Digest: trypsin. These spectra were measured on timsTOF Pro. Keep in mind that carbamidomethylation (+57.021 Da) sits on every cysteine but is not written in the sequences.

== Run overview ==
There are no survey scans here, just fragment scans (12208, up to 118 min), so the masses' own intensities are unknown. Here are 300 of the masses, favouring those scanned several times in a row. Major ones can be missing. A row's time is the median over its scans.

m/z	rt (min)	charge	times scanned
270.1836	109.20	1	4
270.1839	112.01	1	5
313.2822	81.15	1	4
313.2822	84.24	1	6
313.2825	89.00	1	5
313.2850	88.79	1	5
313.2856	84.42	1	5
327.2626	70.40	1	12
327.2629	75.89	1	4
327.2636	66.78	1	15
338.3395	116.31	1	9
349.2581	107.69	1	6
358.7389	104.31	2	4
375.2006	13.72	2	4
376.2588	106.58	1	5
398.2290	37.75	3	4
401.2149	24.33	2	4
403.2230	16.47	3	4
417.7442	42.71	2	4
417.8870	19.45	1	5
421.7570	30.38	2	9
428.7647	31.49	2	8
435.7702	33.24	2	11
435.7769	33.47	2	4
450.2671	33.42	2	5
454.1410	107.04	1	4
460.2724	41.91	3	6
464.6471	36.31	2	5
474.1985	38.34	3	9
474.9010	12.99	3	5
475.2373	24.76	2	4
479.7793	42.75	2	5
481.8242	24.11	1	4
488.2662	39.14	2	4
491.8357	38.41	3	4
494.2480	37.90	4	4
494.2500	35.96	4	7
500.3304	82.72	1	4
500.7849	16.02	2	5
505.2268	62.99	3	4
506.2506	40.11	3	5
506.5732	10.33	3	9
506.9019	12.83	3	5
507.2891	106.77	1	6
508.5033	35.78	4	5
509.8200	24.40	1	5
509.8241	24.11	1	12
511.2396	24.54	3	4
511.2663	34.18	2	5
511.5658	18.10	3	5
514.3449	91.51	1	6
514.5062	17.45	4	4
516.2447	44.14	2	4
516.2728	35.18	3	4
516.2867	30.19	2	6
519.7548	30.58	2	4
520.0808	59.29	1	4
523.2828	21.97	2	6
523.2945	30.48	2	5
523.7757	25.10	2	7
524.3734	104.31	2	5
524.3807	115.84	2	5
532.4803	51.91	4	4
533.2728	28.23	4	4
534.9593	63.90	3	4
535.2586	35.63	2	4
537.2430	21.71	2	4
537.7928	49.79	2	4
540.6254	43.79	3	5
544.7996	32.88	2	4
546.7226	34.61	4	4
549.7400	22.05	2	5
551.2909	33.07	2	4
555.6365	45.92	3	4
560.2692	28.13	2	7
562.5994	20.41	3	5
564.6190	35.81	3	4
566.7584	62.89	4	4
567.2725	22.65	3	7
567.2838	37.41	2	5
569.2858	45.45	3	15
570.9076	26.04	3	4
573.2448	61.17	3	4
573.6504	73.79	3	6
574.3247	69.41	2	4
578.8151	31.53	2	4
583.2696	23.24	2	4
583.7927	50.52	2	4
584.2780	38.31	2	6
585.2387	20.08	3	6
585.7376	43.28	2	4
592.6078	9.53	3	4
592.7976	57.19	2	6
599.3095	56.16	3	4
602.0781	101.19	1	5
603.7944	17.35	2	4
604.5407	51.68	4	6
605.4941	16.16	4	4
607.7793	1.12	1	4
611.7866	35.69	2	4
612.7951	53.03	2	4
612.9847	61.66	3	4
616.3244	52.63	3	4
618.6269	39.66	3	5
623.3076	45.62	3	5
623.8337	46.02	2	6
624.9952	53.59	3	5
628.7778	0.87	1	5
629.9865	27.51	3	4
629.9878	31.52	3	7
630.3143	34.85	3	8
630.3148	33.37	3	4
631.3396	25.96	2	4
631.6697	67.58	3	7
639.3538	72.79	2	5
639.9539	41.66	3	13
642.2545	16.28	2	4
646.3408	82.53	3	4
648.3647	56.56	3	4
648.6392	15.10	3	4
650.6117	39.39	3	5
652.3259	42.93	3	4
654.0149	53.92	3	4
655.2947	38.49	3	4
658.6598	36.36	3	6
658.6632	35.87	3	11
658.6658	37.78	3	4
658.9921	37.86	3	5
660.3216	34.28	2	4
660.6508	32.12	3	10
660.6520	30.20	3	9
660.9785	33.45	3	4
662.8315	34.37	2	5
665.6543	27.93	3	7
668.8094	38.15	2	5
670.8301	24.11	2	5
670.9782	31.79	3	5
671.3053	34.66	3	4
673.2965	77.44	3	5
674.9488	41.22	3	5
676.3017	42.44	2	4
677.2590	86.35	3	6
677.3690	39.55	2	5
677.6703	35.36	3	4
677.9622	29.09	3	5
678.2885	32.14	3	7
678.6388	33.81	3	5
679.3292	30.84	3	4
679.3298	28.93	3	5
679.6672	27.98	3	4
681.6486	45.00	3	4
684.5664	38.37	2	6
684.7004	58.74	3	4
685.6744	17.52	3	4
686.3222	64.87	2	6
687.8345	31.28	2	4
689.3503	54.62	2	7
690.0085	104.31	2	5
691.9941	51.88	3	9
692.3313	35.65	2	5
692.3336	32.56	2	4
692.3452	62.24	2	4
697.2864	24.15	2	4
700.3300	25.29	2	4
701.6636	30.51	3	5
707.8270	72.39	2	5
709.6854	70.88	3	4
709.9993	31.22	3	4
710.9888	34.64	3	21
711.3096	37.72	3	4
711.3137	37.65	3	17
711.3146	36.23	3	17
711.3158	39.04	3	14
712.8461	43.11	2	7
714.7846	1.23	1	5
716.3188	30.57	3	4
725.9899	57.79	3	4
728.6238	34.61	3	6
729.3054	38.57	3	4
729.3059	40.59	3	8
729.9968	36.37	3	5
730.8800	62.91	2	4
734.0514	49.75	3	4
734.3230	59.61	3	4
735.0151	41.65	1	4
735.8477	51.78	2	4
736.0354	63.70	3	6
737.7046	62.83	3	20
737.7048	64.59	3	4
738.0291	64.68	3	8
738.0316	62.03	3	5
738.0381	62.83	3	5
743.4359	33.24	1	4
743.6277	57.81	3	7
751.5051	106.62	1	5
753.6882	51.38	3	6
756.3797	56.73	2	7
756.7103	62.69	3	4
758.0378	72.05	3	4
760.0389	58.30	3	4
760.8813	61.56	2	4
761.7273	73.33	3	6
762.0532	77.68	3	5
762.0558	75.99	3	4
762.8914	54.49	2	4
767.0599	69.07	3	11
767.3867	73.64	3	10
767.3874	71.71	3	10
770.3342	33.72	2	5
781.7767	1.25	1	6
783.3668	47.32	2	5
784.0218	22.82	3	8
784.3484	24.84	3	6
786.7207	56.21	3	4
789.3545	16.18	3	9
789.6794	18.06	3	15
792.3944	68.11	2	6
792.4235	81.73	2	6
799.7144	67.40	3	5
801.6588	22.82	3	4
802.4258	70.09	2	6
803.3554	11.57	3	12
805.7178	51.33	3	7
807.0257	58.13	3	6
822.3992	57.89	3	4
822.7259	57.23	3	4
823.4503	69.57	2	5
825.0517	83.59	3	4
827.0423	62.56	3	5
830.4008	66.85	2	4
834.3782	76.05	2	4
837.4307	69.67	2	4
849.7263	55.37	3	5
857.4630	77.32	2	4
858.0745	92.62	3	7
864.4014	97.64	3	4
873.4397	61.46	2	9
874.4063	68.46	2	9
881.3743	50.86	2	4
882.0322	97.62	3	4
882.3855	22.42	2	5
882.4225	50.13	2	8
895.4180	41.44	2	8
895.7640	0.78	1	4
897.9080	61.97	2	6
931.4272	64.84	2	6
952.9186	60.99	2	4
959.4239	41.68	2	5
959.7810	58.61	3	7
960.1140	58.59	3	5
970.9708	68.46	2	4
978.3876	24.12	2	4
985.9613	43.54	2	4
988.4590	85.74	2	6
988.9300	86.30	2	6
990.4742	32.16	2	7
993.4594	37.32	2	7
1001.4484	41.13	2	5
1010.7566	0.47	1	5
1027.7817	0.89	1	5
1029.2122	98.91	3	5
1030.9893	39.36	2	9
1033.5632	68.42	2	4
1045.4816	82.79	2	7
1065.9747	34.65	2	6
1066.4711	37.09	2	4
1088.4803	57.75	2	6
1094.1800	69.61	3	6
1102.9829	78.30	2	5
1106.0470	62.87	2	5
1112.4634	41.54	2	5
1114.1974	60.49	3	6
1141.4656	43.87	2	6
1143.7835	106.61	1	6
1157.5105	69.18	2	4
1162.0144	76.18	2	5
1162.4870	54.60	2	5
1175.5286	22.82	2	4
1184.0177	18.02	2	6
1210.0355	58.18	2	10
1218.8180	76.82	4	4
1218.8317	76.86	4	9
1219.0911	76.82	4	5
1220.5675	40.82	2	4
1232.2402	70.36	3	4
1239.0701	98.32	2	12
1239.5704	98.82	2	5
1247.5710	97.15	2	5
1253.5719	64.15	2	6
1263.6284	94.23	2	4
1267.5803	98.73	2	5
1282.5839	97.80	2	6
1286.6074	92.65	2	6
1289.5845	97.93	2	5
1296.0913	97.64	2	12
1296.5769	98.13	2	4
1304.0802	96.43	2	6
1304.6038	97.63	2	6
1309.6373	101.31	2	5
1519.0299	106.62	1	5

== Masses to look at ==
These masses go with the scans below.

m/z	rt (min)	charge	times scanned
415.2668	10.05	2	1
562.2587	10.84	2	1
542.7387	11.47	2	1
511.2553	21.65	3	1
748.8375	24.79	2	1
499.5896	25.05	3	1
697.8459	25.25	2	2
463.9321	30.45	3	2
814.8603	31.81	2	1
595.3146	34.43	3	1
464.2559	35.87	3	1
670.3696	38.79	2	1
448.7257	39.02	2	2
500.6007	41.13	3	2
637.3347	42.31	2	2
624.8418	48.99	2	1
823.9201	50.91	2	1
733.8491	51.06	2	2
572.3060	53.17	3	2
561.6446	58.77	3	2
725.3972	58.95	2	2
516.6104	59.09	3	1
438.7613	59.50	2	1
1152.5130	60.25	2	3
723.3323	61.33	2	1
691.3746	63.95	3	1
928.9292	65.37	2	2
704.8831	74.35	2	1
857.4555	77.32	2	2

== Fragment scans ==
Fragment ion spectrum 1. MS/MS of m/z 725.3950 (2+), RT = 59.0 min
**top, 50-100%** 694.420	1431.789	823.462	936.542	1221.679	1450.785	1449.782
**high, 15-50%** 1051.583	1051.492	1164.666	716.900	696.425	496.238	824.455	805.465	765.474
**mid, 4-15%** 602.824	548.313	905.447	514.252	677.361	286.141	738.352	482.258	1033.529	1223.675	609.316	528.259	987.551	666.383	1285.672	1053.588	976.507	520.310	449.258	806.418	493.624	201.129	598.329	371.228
Candidate: EVGLDIEPLTHVK
How sure: 0.99
Matched peaks:
| m/z | ion |
|---|---|
| 286.141 | b3 |
| 496.238 | b5-18 |
| 514.252 | b5 |
| 602.824 | b11(2+) |
| 609.316 | b6-18 |
| 694.420 | y6 |
| 716.900 | prec-17(2+) |
| 805.465 | y7-18 |
| 823.462 | y7 |
| 936.542 | y8 |
| 1051.583 | y9 |
| 1164.666 | y10 |
| 1221.679 | y11 |
| 1285.672 | b12-18 |

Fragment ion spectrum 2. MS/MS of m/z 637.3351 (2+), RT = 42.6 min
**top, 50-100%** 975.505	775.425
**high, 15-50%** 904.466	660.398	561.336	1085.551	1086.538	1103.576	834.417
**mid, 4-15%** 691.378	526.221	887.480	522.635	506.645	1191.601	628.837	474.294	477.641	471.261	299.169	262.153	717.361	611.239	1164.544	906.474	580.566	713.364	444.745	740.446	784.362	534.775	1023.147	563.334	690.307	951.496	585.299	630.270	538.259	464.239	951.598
Candidate: GLQAEDVSIVRS
How sure: 0.99
Matched peaks:
| m/z | ion |
|---|---|
| 262.153 | y2 |
| 299.169 | b3 |
| 474.294 | y4 |
| 561.336 | y5 |
| 660.398 | y6 |
| 775.425 | y7 |
| 904.466 | y8 |
| 975.505 | y9 |
| 1085.551 | y10-18 |
| 1086.538 | y10-17 |

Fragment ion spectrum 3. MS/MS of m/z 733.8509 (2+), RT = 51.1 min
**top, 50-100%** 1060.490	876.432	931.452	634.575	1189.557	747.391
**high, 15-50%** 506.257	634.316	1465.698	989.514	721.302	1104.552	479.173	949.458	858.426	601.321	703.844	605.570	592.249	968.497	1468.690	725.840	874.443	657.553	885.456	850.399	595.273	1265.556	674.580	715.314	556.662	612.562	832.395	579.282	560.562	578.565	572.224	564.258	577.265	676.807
Candidate: IYEEGSWSPEIR selected as M+1
How sure: 0.99
Matched peaks:
| m/z | ion |
|---|---|
| 479.173 | internal YEEG |
| 564.258 | a5 |
| 592.249 | b5 |
| 595.273 | y10(2+) |
| 601.321 | y5 |
| 676.807 | y11(2+) |
| 874.443 | y7 |
| 931.452 | y8 |
| 1060.490 | y9 |
| 1189.557 | y10 |

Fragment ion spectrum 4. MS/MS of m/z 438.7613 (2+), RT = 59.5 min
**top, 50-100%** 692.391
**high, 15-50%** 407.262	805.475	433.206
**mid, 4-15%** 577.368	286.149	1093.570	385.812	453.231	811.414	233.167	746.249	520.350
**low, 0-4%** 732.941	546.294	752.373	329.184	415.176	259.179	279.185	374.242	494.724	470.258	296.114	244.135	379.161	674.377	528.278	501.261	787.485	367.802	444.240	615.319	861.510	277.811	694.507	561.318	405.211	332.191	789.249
Candidate: ALDGLFLK
How sure: 0.99
Matched peaks:
| m/z | ion |
|---|---|
| 374.242 | internal LFL |
| 407.262 | y3 |
| 433.206 | internal DGLF |
| 470.258 | b5 |
| 520.350 | y4 |
| 577.368 | y5 |
| 674.377 | y6-18 |
| 692.391 | y6 |
| 805.475 | y7 |

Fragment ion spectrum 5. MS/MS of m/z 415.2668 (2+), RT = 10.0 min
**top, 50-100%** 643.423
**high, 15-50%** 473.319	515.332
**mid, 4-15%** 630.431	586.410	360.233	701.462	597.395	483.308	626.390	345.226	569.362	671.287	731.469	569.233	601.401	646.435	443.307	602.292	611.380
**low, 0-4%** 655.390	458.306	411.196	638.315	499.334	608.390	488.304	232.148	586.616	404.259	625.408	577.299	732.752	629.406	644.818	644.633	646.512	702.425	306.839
Candidate: SVGLIGRK
How sure: 0.95
Matched peaks:
| m/z | ion |
|---|---|
| 360.233 | y3 |
| 473.319 | y4 |
| 586.410 | y5 |
| 626.390 | y6-17 |
| 643.423 | y6 |

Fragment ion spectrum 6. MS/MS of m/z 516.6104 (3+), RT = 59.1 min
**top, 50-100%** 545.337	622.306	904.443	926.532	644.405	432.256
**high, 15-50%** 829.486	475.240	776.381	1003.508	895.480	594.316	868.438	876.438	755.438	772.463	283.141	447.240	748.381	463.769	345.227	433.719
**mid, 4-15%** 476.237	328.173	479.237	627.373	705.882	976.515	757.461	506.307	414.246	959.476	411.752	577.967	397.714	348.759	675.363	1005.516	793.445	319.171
Candidate: RGNFFPGQVISIGR
How sure: 0.90
Matched peaks:
| m/z | ion |
|---|---|
| 283.141 | internal PGQ |
| 328.173 | b3 |
| 345.227 | y3 |
| 414.246 | y4-18 |
| 432.256 | y4 |
| 463.769 | y9(2+) |
| 475.240 | b4 |
| 545.337 | y5 |
| 594.316 | a5 |
| 622.306 | b5 |
| 627.373 | y6-17 |
| 644.405 | y6 |
| 748.381 | a7 |
| 755.438 | y7-17 |
| 772.463 | y7 |
| 776.381 | b7 |
| 829.486 | y8 |
| 904.443 | b8 |
| 926.532 | y9 |
| 1003.508 | b9 |

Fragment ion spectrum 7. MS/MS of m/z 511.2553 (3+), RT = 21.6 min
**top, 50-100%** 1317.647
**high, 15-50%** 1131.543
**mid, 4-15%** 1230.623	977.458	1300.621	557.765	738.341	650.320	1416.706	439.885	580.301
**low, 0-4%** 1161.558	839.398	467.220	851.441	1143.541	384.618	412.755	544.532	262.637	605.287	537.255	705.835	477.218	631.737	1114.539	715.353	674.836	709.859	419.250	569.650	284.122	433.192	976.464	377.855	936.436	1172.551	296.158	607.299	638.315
Candidate: DVSVHREEIYER
How sure: 0.99
Matched peaks:
| m/z | ion |
|---|---|
| 284.122 | b3-18 |
| 439.885 | y10(3+) |
| 467.220 | y3 |
| 557.765 | y8-17(2+) |
| 580.301 | y4 |
| 607.299 | y9-17(2+) |
| 650.320 | y10-18(2+) |
| 976.464 | y7-18 |
| 977.458 | y7-17 |
| 1131.543 | y8 |
| 1230.623 | y9 |
| 1300.621 | y10-17 |
| 1317.647 | y10 |
| 1416.706 | y11 |

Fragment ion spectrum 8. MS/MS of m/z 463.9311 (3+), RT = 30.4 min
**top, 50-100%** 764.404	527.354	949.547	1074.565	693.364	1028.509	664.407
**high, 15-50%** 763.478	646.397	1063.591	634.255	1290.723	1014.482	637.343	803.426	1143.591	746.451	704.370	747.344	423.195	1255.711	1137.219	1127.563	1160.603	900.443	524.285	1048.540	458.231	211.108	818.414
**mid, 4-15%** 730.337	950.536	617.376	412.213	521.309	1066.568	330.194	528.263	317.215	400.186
Candidate: VLNNGEVHPLAVK
How sure: 0.99
Matched peaks:
| m/z | ion |
|---|---|
| 317.215 | y3 |
| 423.195 | internal GEVH |
| 527.354 | y5 |
| 637.343 | y12-17(2+) |
| 664.407 | y6 |
| 746.451 | y7-17 |
| 763.478 | y7 |
| 949.547 | y9 |
| 1063.591 | y10 |
| 1127.563 | b11-17 |
| 1160.603 | y11-17 |
| 1290.723 | y12 |

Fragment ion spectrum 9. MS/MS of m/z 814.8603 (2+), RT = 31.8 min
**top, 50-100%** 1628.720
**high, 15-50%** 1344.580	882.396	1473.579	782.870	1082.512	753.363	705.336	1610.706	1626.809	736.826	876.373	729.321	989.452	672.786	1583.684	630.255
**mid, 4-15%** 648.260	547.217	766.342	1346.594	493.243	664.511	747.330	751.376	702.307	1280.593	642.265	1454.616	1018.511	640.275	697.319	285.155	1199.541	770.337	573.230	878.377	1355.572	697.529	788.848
Candidate: unidentified

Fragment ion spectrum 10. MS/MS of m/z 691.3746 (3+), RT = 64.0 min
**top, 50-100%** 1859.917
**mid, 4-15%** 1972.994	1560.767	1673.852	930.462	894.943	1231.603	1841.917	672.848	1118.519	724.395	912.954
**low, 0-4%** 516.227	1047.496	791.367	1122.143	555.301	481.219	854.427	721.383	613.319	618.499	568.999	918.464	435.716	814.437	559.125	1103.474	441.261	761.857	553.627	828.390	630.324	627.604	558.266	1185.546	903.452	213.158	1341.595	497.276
Candidate: VIADLTDILAEKQEEEQK
How sure: 0.90
Matched peaks:
| m/z | ion |
|---|---|
| 213.158 | b2 |
| 516.227 | y4-17 |
| 672.848 | y11(2+) |
| 894.943 | y15(2+) |
| 918.464 | y7 |
| 930.462 | y16(2+) |
| 1047.496 | y8 |
| 1118.519 | y9 |
| 1231.603 | y10 |
| 1560.767 | y13 |
| 1673.852 | y14 |
| 1841.917 | y16-18 |
| 1859.917 | y16 |
| 1972.994 | y17 |

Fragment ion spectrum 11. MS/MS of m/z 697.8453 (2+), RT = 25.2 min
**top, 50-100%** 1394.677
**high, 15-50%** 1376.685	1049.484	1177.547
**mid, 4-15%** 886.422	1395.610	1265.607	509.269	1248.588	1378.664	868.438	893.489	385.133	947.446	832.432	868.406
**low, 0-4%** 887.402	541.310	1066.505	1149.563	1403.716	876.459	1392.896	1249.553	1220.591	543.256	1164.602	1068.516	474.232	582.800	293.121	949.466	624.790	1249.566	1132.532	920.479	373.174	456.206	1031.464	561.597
Candidate: ETDGVRIDYQAK
How sure: 0.99
Matched peaks:
| m/z | ion |
|---|---|
| 385.133 | b4-18 |
| 509.269 | y4 |
| 582.800 | y10(2+) |
| 624.790 | b11(2+) |
| 868.406 | b8-18 |
| 876.459 | y7-17 |
| 886.422 | b8 |
| 893.489 | y7 |
| 1031.464 | b9-18 |
| 1049.484 | b9 |
| 1164.602 | y10 |
| 1177.547 | b10 |
| 1220.591 | a11 |
| 1248.588 | b11 |
| 1394.677 | prec |

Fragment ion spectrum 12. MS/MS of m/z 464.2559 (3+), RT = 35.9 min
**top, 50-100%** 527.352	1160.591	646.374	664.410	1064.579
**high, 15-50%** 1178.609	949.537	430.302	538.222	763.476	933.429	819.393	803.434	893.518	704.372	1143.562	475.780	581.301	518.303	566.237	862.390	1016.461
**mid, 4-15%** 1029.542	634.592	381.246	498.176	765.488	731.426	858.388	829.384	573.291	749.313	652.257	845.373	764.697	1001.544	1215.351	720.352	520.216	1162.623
Relative to scan 8, this peptide measures about 0.97 Da heavier. Shared peaks include scan 8's y5, y6, y7 and y9. Moved by the same mass: scan 8's y10 to 1064.579.
Candidate: VLNN(deam)GEVHPLAVK
How sure: 0.90
Could also be: VLN(deam)NGEVHPLAVK (0.10)
Matched peaks, taking the likeliest candidate:
| m/z | ion |
|---|---|
| 381.246 | internal PLAV |
| 430.302 | y4 |
| 527.352 | y5 |
| 573.291 | b11(2+) |
| 581.301 | y11-17(2+) |
| 664.410 | y6 |
| 763.476 | y7 |
| 949.537 | y9 |
| 1064.579 | y10 |
| 1160.591 | y11-18 |
| 1178.609 | y11 |

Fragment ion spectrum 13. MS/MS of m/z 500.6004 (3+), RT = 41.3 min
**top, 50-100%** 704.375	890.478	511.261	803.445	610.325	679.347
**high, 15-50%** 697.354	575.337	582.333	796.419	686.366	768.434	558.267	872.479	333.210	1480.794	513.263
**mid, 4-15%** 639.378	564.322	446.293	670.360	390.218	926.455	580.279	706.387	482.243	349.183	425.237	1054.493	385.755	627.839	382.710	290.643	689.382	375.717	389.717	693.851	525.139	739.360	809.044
Candidate: ERAPGVSVEEIVSK
How sure: 0.99
Matched peaks:
| m/z | ion |
|---|---|
| 333.210 | y3 |
| 349.183 | b7(2+) |
| 389.717 | b8-18(2+) |
| 446.293 | y4 |
| 511.261 | b5 |
| 575.337 | y5 |
| 582.333 | a6 |
| 610.325 | b6 |
| 679.347 | b7-18 |
| 686.366 | y6-18 |
| 697.354 | b7 |
| 704.375 | y6 |
| 768.434 | a8 |
| 796.419 | b8 |
| 803.445 | y7 |
| 872.479 | y8-18 |
| 890.478 | y8 |
| 1054.493 | b10 |

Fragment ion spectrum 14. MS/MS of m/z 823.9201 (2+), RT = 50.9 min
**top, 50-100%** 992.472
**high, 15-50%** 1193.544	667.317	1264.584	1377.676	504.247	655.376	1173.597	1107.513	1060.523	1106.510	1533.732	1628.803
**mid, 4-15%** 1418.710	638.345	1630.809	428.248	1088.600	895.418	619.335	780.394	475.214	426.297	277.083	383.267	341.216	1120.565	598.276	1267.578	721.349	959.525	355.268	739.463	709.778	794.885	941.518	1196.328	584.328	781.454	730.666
Candidate: IGVLASNPDLYSNQR
How sure: 0.99
Matched peaks:
| m/z | ion |
|---|---|
| 341.216 | internal GVLA |
| 355.268 | a4 |
| 383.267 | b4 |
| 504.247 | y4 |
| 638.345 | b7-17 |
| 655.376 | b7 |
| 667.317 | y5 |
| 780.394 | y6 |
| 895.418 | y7 |
| 992.472 | y8 |
| 1106.510 | y9 |
| 1107.513 | y9+i |
| 1193.544 | y10 |
| 1264.584 | y11 |
| 1377.676 | y12 |
| 1533.732 | y14 |

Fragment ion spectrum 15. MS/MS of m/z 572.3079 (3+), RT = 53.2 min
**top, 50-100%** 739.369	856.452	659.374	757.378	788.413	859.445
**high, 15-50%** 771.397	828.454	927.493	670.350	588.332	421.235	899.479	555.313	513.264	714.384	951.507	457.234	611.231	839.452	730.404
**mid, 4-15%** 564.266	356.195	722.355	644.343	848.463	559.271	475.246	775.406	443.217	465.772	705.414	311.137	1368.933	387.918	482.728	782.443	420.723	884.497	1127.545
Candidate: IRVADDSVAEALEQAK
How sure: 0.90
Matched peaks:
| m/z | ion |
|---|---|
| 457.234 | y4-18 |
| 475.246 | y4 |
| 588.332 | y5 |
| 659.374 | y6 |
| 670.350 | b6 |
| 739.369 | b7-18 |
| 757.378 | b7 |
| 771.397 | y7-17 |
| 788.413 | y7 |
| 828.454 | a8 |
| 856.452 | b8 |
| 859.445 | y8 |
| 927.493 | b9 |

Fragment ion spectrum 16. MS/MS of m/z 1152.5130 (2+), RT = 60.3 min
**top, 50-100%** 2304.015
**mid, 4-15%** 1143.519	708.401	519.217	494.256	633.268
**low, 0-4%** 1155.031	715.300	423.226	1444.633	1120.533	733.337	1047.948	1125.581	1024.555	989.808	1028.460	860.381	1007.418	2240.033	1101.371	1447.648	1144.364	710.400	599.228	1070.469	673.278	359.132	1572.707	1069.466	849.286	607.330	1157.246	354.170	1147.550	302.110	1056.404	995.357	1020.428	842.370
Candidate: M(ox)TQAANVQCCTSDITLAEFK
How sure: 0.90
Matched peaks:
| m/z | ion |
|---|---|
| 359.132 | b3-18 |
| 423.226 | y3 |
| 494.256 | y4 |
| 519.217 | b5 |
| 633.268 | b6 |
| 708.401 | y6 |
| 715.300 | b7-17 |
| 842.370 | b8-18 |
| 860.381 | b8 |
| 1020.428 | b9 |
| 1028.460 | y18(2+) |
| 1070.469 | y19-17(2+) |
| 1143.519 | prec-18(2+) |
| 1444.633 | y12 |
| 1572.707 | y13 |
| 2304.015 | prec |

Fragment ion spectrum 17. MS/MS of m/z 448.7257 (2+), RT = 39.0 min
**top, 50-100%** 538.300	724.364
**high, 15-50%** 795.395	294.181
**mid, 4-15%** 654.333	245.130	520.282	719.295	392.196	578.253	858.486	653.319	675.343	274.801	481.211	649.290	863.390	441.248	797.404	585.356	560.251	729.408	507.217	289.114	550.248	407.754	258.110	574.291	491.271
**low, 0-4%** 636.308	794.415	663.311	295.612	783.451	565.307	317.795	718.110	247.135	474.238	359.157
Candidate: TAADPFFK
How sure: 0.99
Matched peaks:
| m/z | ion |
|---|---|
| 245.130 | internal PF |
| 258.110 | internal AAD |
| 294.181 | y2 |
| 359.157 | b4 |
| 392.196 | internal PFF |
| 441.248 | y3 |
| 538.300 | y4 |
| 636.308 | y5-17 |
| 653.319 | y5 |
| 724.364 | y6 |
| 795.395 | y7 |

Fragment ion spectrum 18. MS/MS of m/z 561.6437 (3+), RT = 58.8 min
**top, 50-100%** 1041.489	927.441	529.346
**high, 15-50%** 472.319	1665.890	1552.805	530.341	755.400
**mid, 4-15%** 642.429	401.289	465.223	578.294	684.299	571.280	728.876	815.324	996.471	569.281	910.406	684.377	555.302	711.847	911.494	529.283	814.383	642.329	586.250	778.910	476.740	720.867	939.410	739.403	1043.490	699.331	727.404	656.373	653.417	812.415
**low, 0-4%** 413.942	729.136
Candidate: LLDEGRAGENVGALLR
How sure: 0.90
Matched peaks:
| m/z | ion |
|---|---|
| 401.289 | y3 |
| 472.319 | y4 |
| 529.346 | y5 |
| 569.281 | b11-17(2+) |
| 656.373 | a6 |
| 684.377 | b6 |
| 727.404 | a7 |
| 728.876 | y14(2+) |
| 755.400 | b7 |
| 812.415 | b8 |
| 911.494 | y9-17 |
| 1552.805 | y15-17 |

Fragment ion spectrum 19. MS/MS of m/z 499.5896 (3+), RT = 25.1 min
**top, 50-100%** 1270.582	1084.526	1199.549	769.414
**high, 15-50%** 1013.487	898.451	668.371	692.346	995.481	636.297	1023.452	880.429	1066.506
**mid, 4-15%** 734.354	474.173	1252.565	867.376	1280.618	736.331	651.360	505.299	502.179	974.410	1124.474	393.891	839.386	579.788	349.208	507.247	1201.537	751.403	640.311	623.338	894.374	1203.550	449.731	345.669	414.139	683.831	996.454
Candidate: LIADADETYRTTK
How sure: 0.99
Matched peaks:
| m/z | ion |
|---|---|
| 349.208 | y3 |
| 449.731 | y7(2+) |
| 507.247 | y8(2+) |
| 668.371 | y5 |
| 683.831 | y12-17(2+) |
| 692.346 | y12(2+) |
| 751.403 | y6-18 |
| 769.414 | y6 |
| 898.451 | y7 |
| 995.481 | y8-18 |
| 996.454 | y8-17 |
| 1013.487 | y8 |
| 1066.506 | y9-18 |
| 1084.526 | y9 |
| 1199.549 | y10 |
| 1252.565 | y11-18 |
| 1270.582 | y11 |

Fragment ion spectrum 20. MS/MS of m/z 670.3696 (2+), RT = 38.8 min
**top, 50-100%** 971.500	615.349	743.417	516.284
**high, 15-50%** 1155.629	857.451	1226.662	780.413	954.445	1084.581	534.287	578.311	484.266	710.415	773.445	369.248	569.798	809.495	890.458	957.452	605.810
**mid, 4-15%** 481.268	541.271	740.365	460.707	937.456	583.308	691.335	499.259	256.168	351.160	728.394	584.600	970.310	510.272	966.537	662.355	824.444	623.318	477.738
Candidate: LAALNNQVNNLR
How sure: 0.99
Matched peaks:
| m/z | ion |
|---|---|
| 256.168 | b3 |
| 369.248 | b4 |
| 477.738 | y8-17(2+) |
| 499.259 | y4-17 |
| 516.284 | y4 |
| 534.287 | y9-17(2+) |
| 569.798 | y10-17(2+) |
| 578.311 | y10(2+) |
| 615.349 | y5 |
| 743.417 | y6 |
| 857.451 | y7 |
| 971.500 | y8 |
| 1084.581 | y9 |
| 1155.629 | y10 |
| 1226.662 | y11 |

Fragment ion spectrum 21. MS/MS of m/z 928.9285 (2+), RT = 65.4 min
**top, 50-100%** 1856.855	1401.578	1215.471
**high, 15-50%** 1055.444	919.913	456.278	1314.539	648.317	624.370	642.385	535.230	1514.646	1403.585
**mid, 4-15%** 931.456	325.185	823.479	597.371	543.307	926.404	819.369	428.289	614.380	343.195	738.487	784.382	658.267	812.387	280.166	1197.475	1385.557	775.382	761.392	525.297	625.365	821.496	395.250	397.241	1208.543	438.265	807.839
Candidate: AGTLISVCEDYLDESGK
How sure: 0.99
Matched peaks:
| m/z | ion |
|---|---|
| 325.185 | b4-18 |
| 343.195 | b4 |
| 438.265 | b5-18 |
| 456.278 | b5 |
| 525.297 | b6-18 |
| 535.230 | y5 |
| 543.307 | b6 |
| 614.380 | a7 |
| 624.370 | b7-18 |
| 642.385 | b7 |
| 648.317 | y6 |
| 784.382 | b8-18 |
| 919.913 | prec-18(2+) |
| 926.404 | y8 |
| 931.456 | b9 |
| 1055.444 | y9 |
| 1197.475 | y10-18 |
| 1215.471 | y10 |
| 1314.539 | y11 |
| 1401.578 | y12 |
| 1514.646 | y13 |
| 1856.855 | prec |

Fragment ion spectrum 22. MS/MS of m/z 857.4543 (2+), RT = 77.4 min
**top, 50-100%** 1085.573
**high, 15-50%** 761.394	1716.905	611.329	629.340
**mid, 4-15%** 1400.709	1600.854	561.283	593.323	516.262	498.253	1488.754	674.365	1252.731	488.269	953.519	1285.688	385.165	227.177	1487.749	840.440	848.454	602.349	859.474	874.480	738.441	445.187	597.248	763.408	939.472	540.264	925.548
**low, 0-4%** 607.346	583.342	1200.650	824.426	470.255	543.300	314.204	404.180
Candidate: LLSDSLPNISLVEEGK
How sure: 0.99
Matched peaks:
| m/z | ion |
|---|---|
| 227.177 | b2 |
| 314.204 | b3 |
| 445.187 | y4-17 |
| 488.269 | a5 |
| 498.253 | b5-18 |
| 516.262 | b5 |
| 543.300 | y10(2+) |
| 561.283 | y5 |
| 611.329 | b6-18 |
| 629.340 | b6 |
| 674.365 | y6 |
| 761.394 | y7 |
| 840.440 | b8 |
| 848.454 | prec-18(2+) |
| 874.480 | y8 |
| 953.519 | b9 |
| 1085.573 | y10 |
| 1285.688 | y12 |
| 1400.709 | y13 |
| 1487.749 | y14 |
| 1488.754 | y14+i |
| 1600.854 | y15 |

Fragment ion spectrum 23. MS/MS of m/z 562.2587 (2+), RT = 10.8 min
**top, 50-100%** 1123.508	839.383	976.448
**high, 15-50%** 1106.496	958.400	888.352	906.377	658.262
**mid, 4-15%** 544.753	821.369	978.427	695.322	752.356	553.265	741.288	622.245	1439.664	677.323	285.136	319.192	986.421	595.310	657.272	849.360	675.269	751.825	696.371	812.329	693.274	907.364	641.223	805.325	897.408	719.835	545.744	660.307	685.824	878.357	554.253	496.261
Candidate: FHSGNDFTAK
How sure: 0.99
Matched peaks:
| m/z | ion |
|---|---|
| 285.136 | b2 |
| 319.192 | y3 |
| 553.265 | prec-18(2+) |
| 641.223 | b6-17 |
| 658.262 | b6 |
| 677.323 | y6-18 |
| 695.322 | y6 |
| 752.356 | y7 |
| 805.325 | b7 |
| 821.369 | y8-18 |
| 839.383 | y8 |
| 888.352 | b8-18 |
| 906.377 | b8 |
| 976.448 | y9 |
| 1123.508 | prec |

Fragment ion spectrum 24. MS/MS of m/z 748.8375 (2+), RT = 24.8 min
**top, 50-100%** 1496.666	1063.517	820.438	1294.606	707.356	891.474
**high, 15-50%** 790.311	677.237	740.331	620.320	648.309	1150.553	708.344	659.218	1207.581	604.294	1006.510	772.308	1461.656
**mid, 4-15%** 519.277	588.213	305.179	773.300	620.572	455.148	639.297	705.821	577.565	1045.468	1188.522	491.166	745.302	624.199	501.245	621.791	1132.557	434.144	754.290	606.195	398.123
Candidate: SDSGSGDALSTDVASK
How sure: 0.99
Matched peaks:
| m/z | ion |
|---|---|
| 305.179 | y3 |
| 434.144 | b5 |
| 491.166 | b6 |
| 519.277 | y5 |
| 604.294 | y13(2+) |
| 606.195 | b7 |
| 620.320 | y6 |
| 639.297 | y14-17(2+) |
| 659.218 | b8-18 |
| 677.237 | b8 |
| 707.356 | y7 |
| 740.331 | prec-17(2+) |
| 772.308 | b9-18 |
| 790.311 | b9 |
| 820.438 | y8 |
| 891.474 | y9 |
| 1006.510 | y10 |
| 1063.517 | y11 |
| 1132.557 | y12-18 |
| 1150.553 | y12 |
| 1207.581 | y13 |
| 1294.606 | y14 |
| 1496.666 | prec |

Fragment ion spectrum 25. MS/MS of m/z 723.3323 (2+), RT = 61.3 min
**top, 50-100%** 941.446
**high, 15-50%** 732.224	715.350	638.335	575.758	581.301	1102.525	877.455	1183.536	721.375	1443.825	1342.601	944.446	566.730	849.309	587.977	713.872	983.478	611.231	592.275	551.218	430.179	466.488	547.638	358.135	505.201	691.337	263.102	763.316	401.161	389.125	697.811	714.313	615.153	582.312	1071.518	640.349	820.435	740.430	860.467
Candidate: DFNQGGM(ox)VWTFK
How sure: 0.90
Matched peaks:
| m/z | ion |
|---|---|
| 263.102 | b2 |
| 505.201 | b4 |
| 581.301 | y4 |
| 592.275 | y10(2+) |
| 714.313 | prec-18(2+) |
| 941.446 | y8 |
| 1183.536 | y10 |

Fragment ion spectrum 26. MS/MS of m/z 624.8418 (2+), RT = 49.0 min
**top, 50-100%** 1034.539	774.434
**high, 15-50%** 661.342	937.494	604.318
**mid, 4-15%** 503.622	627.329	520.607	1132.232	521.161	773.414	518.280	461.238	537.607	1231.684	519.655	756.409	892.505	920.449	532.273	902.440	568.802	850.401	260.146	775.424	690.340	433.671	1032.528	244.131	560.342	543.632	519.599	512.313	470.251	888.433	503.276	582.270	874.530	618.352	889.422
Candidate: LTPYLGTLQDK
How sure: 0.99
Matched peaks:
| m/z | ion |
|---|---|
| 244.131 | y2-18 |
| 503.276 | y4 |
| 532.273 | internal PYLGT |
| 604.318 | y5 |
| 661.342 | y6 |
| 756.409 | y7-18 |
| 774.434 | y7 |
| 920.449 | y8-17 |
| 937.494 | y8 |
| 1034.539 | y9 |

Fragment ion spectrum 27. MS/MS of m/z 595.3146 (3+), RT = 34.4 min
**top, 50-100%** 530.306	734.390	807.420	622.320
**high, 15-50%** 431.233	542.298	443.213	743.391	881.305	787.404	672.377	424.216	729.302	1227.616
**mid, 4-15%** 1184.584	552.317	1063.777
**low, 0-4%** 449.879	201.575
Candidate: AVEQLDNKVDAAVQQR
How sure: 0.90
Matched peaks:
| m/z | ion |
|---|---|
| 431.233 | y3 |
| 530.306 | y4 |
| 622.320 | y11(2+) |
| 672.377 | y6 |
| 734.390 | y13-17(2+) |
| 787.404 | y7 |
| 807.420 | y14(2+) |

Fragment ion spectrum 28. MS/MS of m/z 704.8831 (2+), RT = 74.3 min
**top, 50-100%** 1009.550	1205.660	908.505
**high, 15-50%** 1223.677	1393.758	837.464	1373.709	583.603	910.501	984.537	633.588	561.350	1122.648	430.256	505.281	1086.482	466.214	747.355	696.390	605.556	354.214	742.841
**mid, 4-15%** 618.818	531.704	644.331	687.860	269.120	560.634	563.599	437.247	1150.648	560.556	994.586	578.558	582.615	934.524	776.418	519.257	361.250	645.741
Candidate: GQTITAEFLSTLK
How sure: 0.99
Matched peaks:
| m/z | ion |
|---|---|
| 269.120 | b3-18 |
| 361.250 | y3 |
| 430.256 | y4-18 |
| 505.281 | y9(2+) |
| 561.350 | y5 |
| 837.464 | y7 |
| 908.505 | y8 |
| 1009.550 | y9 |
| 1122.648 | y10 |
| 1205.660 | y11-18 |
| 1223.677 | y11 |

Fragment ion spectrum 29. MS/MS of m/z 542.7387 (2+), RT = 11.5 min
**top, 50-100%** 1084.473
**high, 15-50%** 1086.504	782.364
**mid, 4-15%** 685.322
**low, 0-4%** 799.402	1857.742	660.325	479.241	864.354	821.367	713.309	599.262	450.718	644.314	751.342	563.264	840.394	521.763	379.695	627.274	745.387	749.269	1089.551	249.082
Candidate: none found

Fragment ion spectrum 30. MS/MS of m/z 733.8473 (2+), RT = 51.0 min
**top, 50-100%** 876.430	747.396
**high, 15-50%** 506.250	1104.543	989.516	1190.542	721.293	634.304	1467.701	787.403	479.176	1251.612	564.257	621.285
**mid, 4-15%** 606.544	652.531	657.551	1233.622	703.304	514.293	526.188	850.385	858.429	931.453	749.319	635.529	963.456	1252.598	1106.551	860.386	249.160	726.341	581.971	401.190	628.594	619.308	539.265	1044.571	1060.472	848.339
Candidate: IYEEGSWSPEIR selected as M+1
How sure: 0.65
Could also be: something unlisted (0.35)
Matched peaks:
| m/z | ion |
|---|---|
| 249.160 | a2 |
| 514.293 | y4 |
| 787.403 | y6 |
| 931.453 | y8 |

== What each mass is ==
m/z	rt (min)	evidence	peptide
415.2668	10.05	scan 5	SVGLIGRK
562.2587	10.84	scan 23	FHSGNDFTAK
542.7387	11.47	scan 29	no label
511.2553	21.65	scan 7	DVSVHREEIYER
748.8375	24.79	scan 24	SDSGSGDALSTDVASK
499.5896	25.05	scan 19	LIADADETYRTTK
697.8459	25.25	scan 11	ETDGVRIDYQAK
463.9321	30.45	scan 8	VLNNGEVHPLAVK
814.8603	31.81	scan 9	no label
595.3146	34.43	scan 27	AVEQLDNKVDAAVQQR
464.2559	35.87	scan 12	VLNN(deam)GEVHPLAVK (site uncertain)
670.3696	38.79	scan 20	LAALNNQVNNLR
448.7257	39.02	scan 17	TAADPFFK
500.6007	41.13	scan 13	ERAPGVSVEEIVSK
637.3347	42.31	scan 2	GLQAEDVSIVRS
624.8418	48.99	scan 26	LTPYLGTLQDK
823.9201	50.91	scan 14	IGVLASNPDLYSNQR
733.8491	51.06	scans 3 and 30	IYEEGSWSPEIR selected as M+1
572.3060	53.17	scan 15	IRVADDSVAEALEQAK
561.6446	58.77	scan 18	LLDEGRAGENVGALLR
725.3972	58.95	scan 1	EVGLDIEPLTHVK
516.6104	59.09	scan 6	RGNFFPGQVISIGR
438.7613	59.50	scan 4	ALDGLFLK
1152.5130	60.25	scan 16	M(ox)TQAANVQCCTSDITLAEFK
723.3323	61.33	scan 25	DFNQGGM(ox)VWTFK
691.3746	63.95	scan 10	VIADLTDILAEKQEEEQK
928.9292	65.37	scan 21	AGTLISVCEDYLDESGK
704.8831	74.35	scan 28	GQTITAEFLSTLK
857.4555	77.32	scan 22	LLSDSLPNISLVEEGK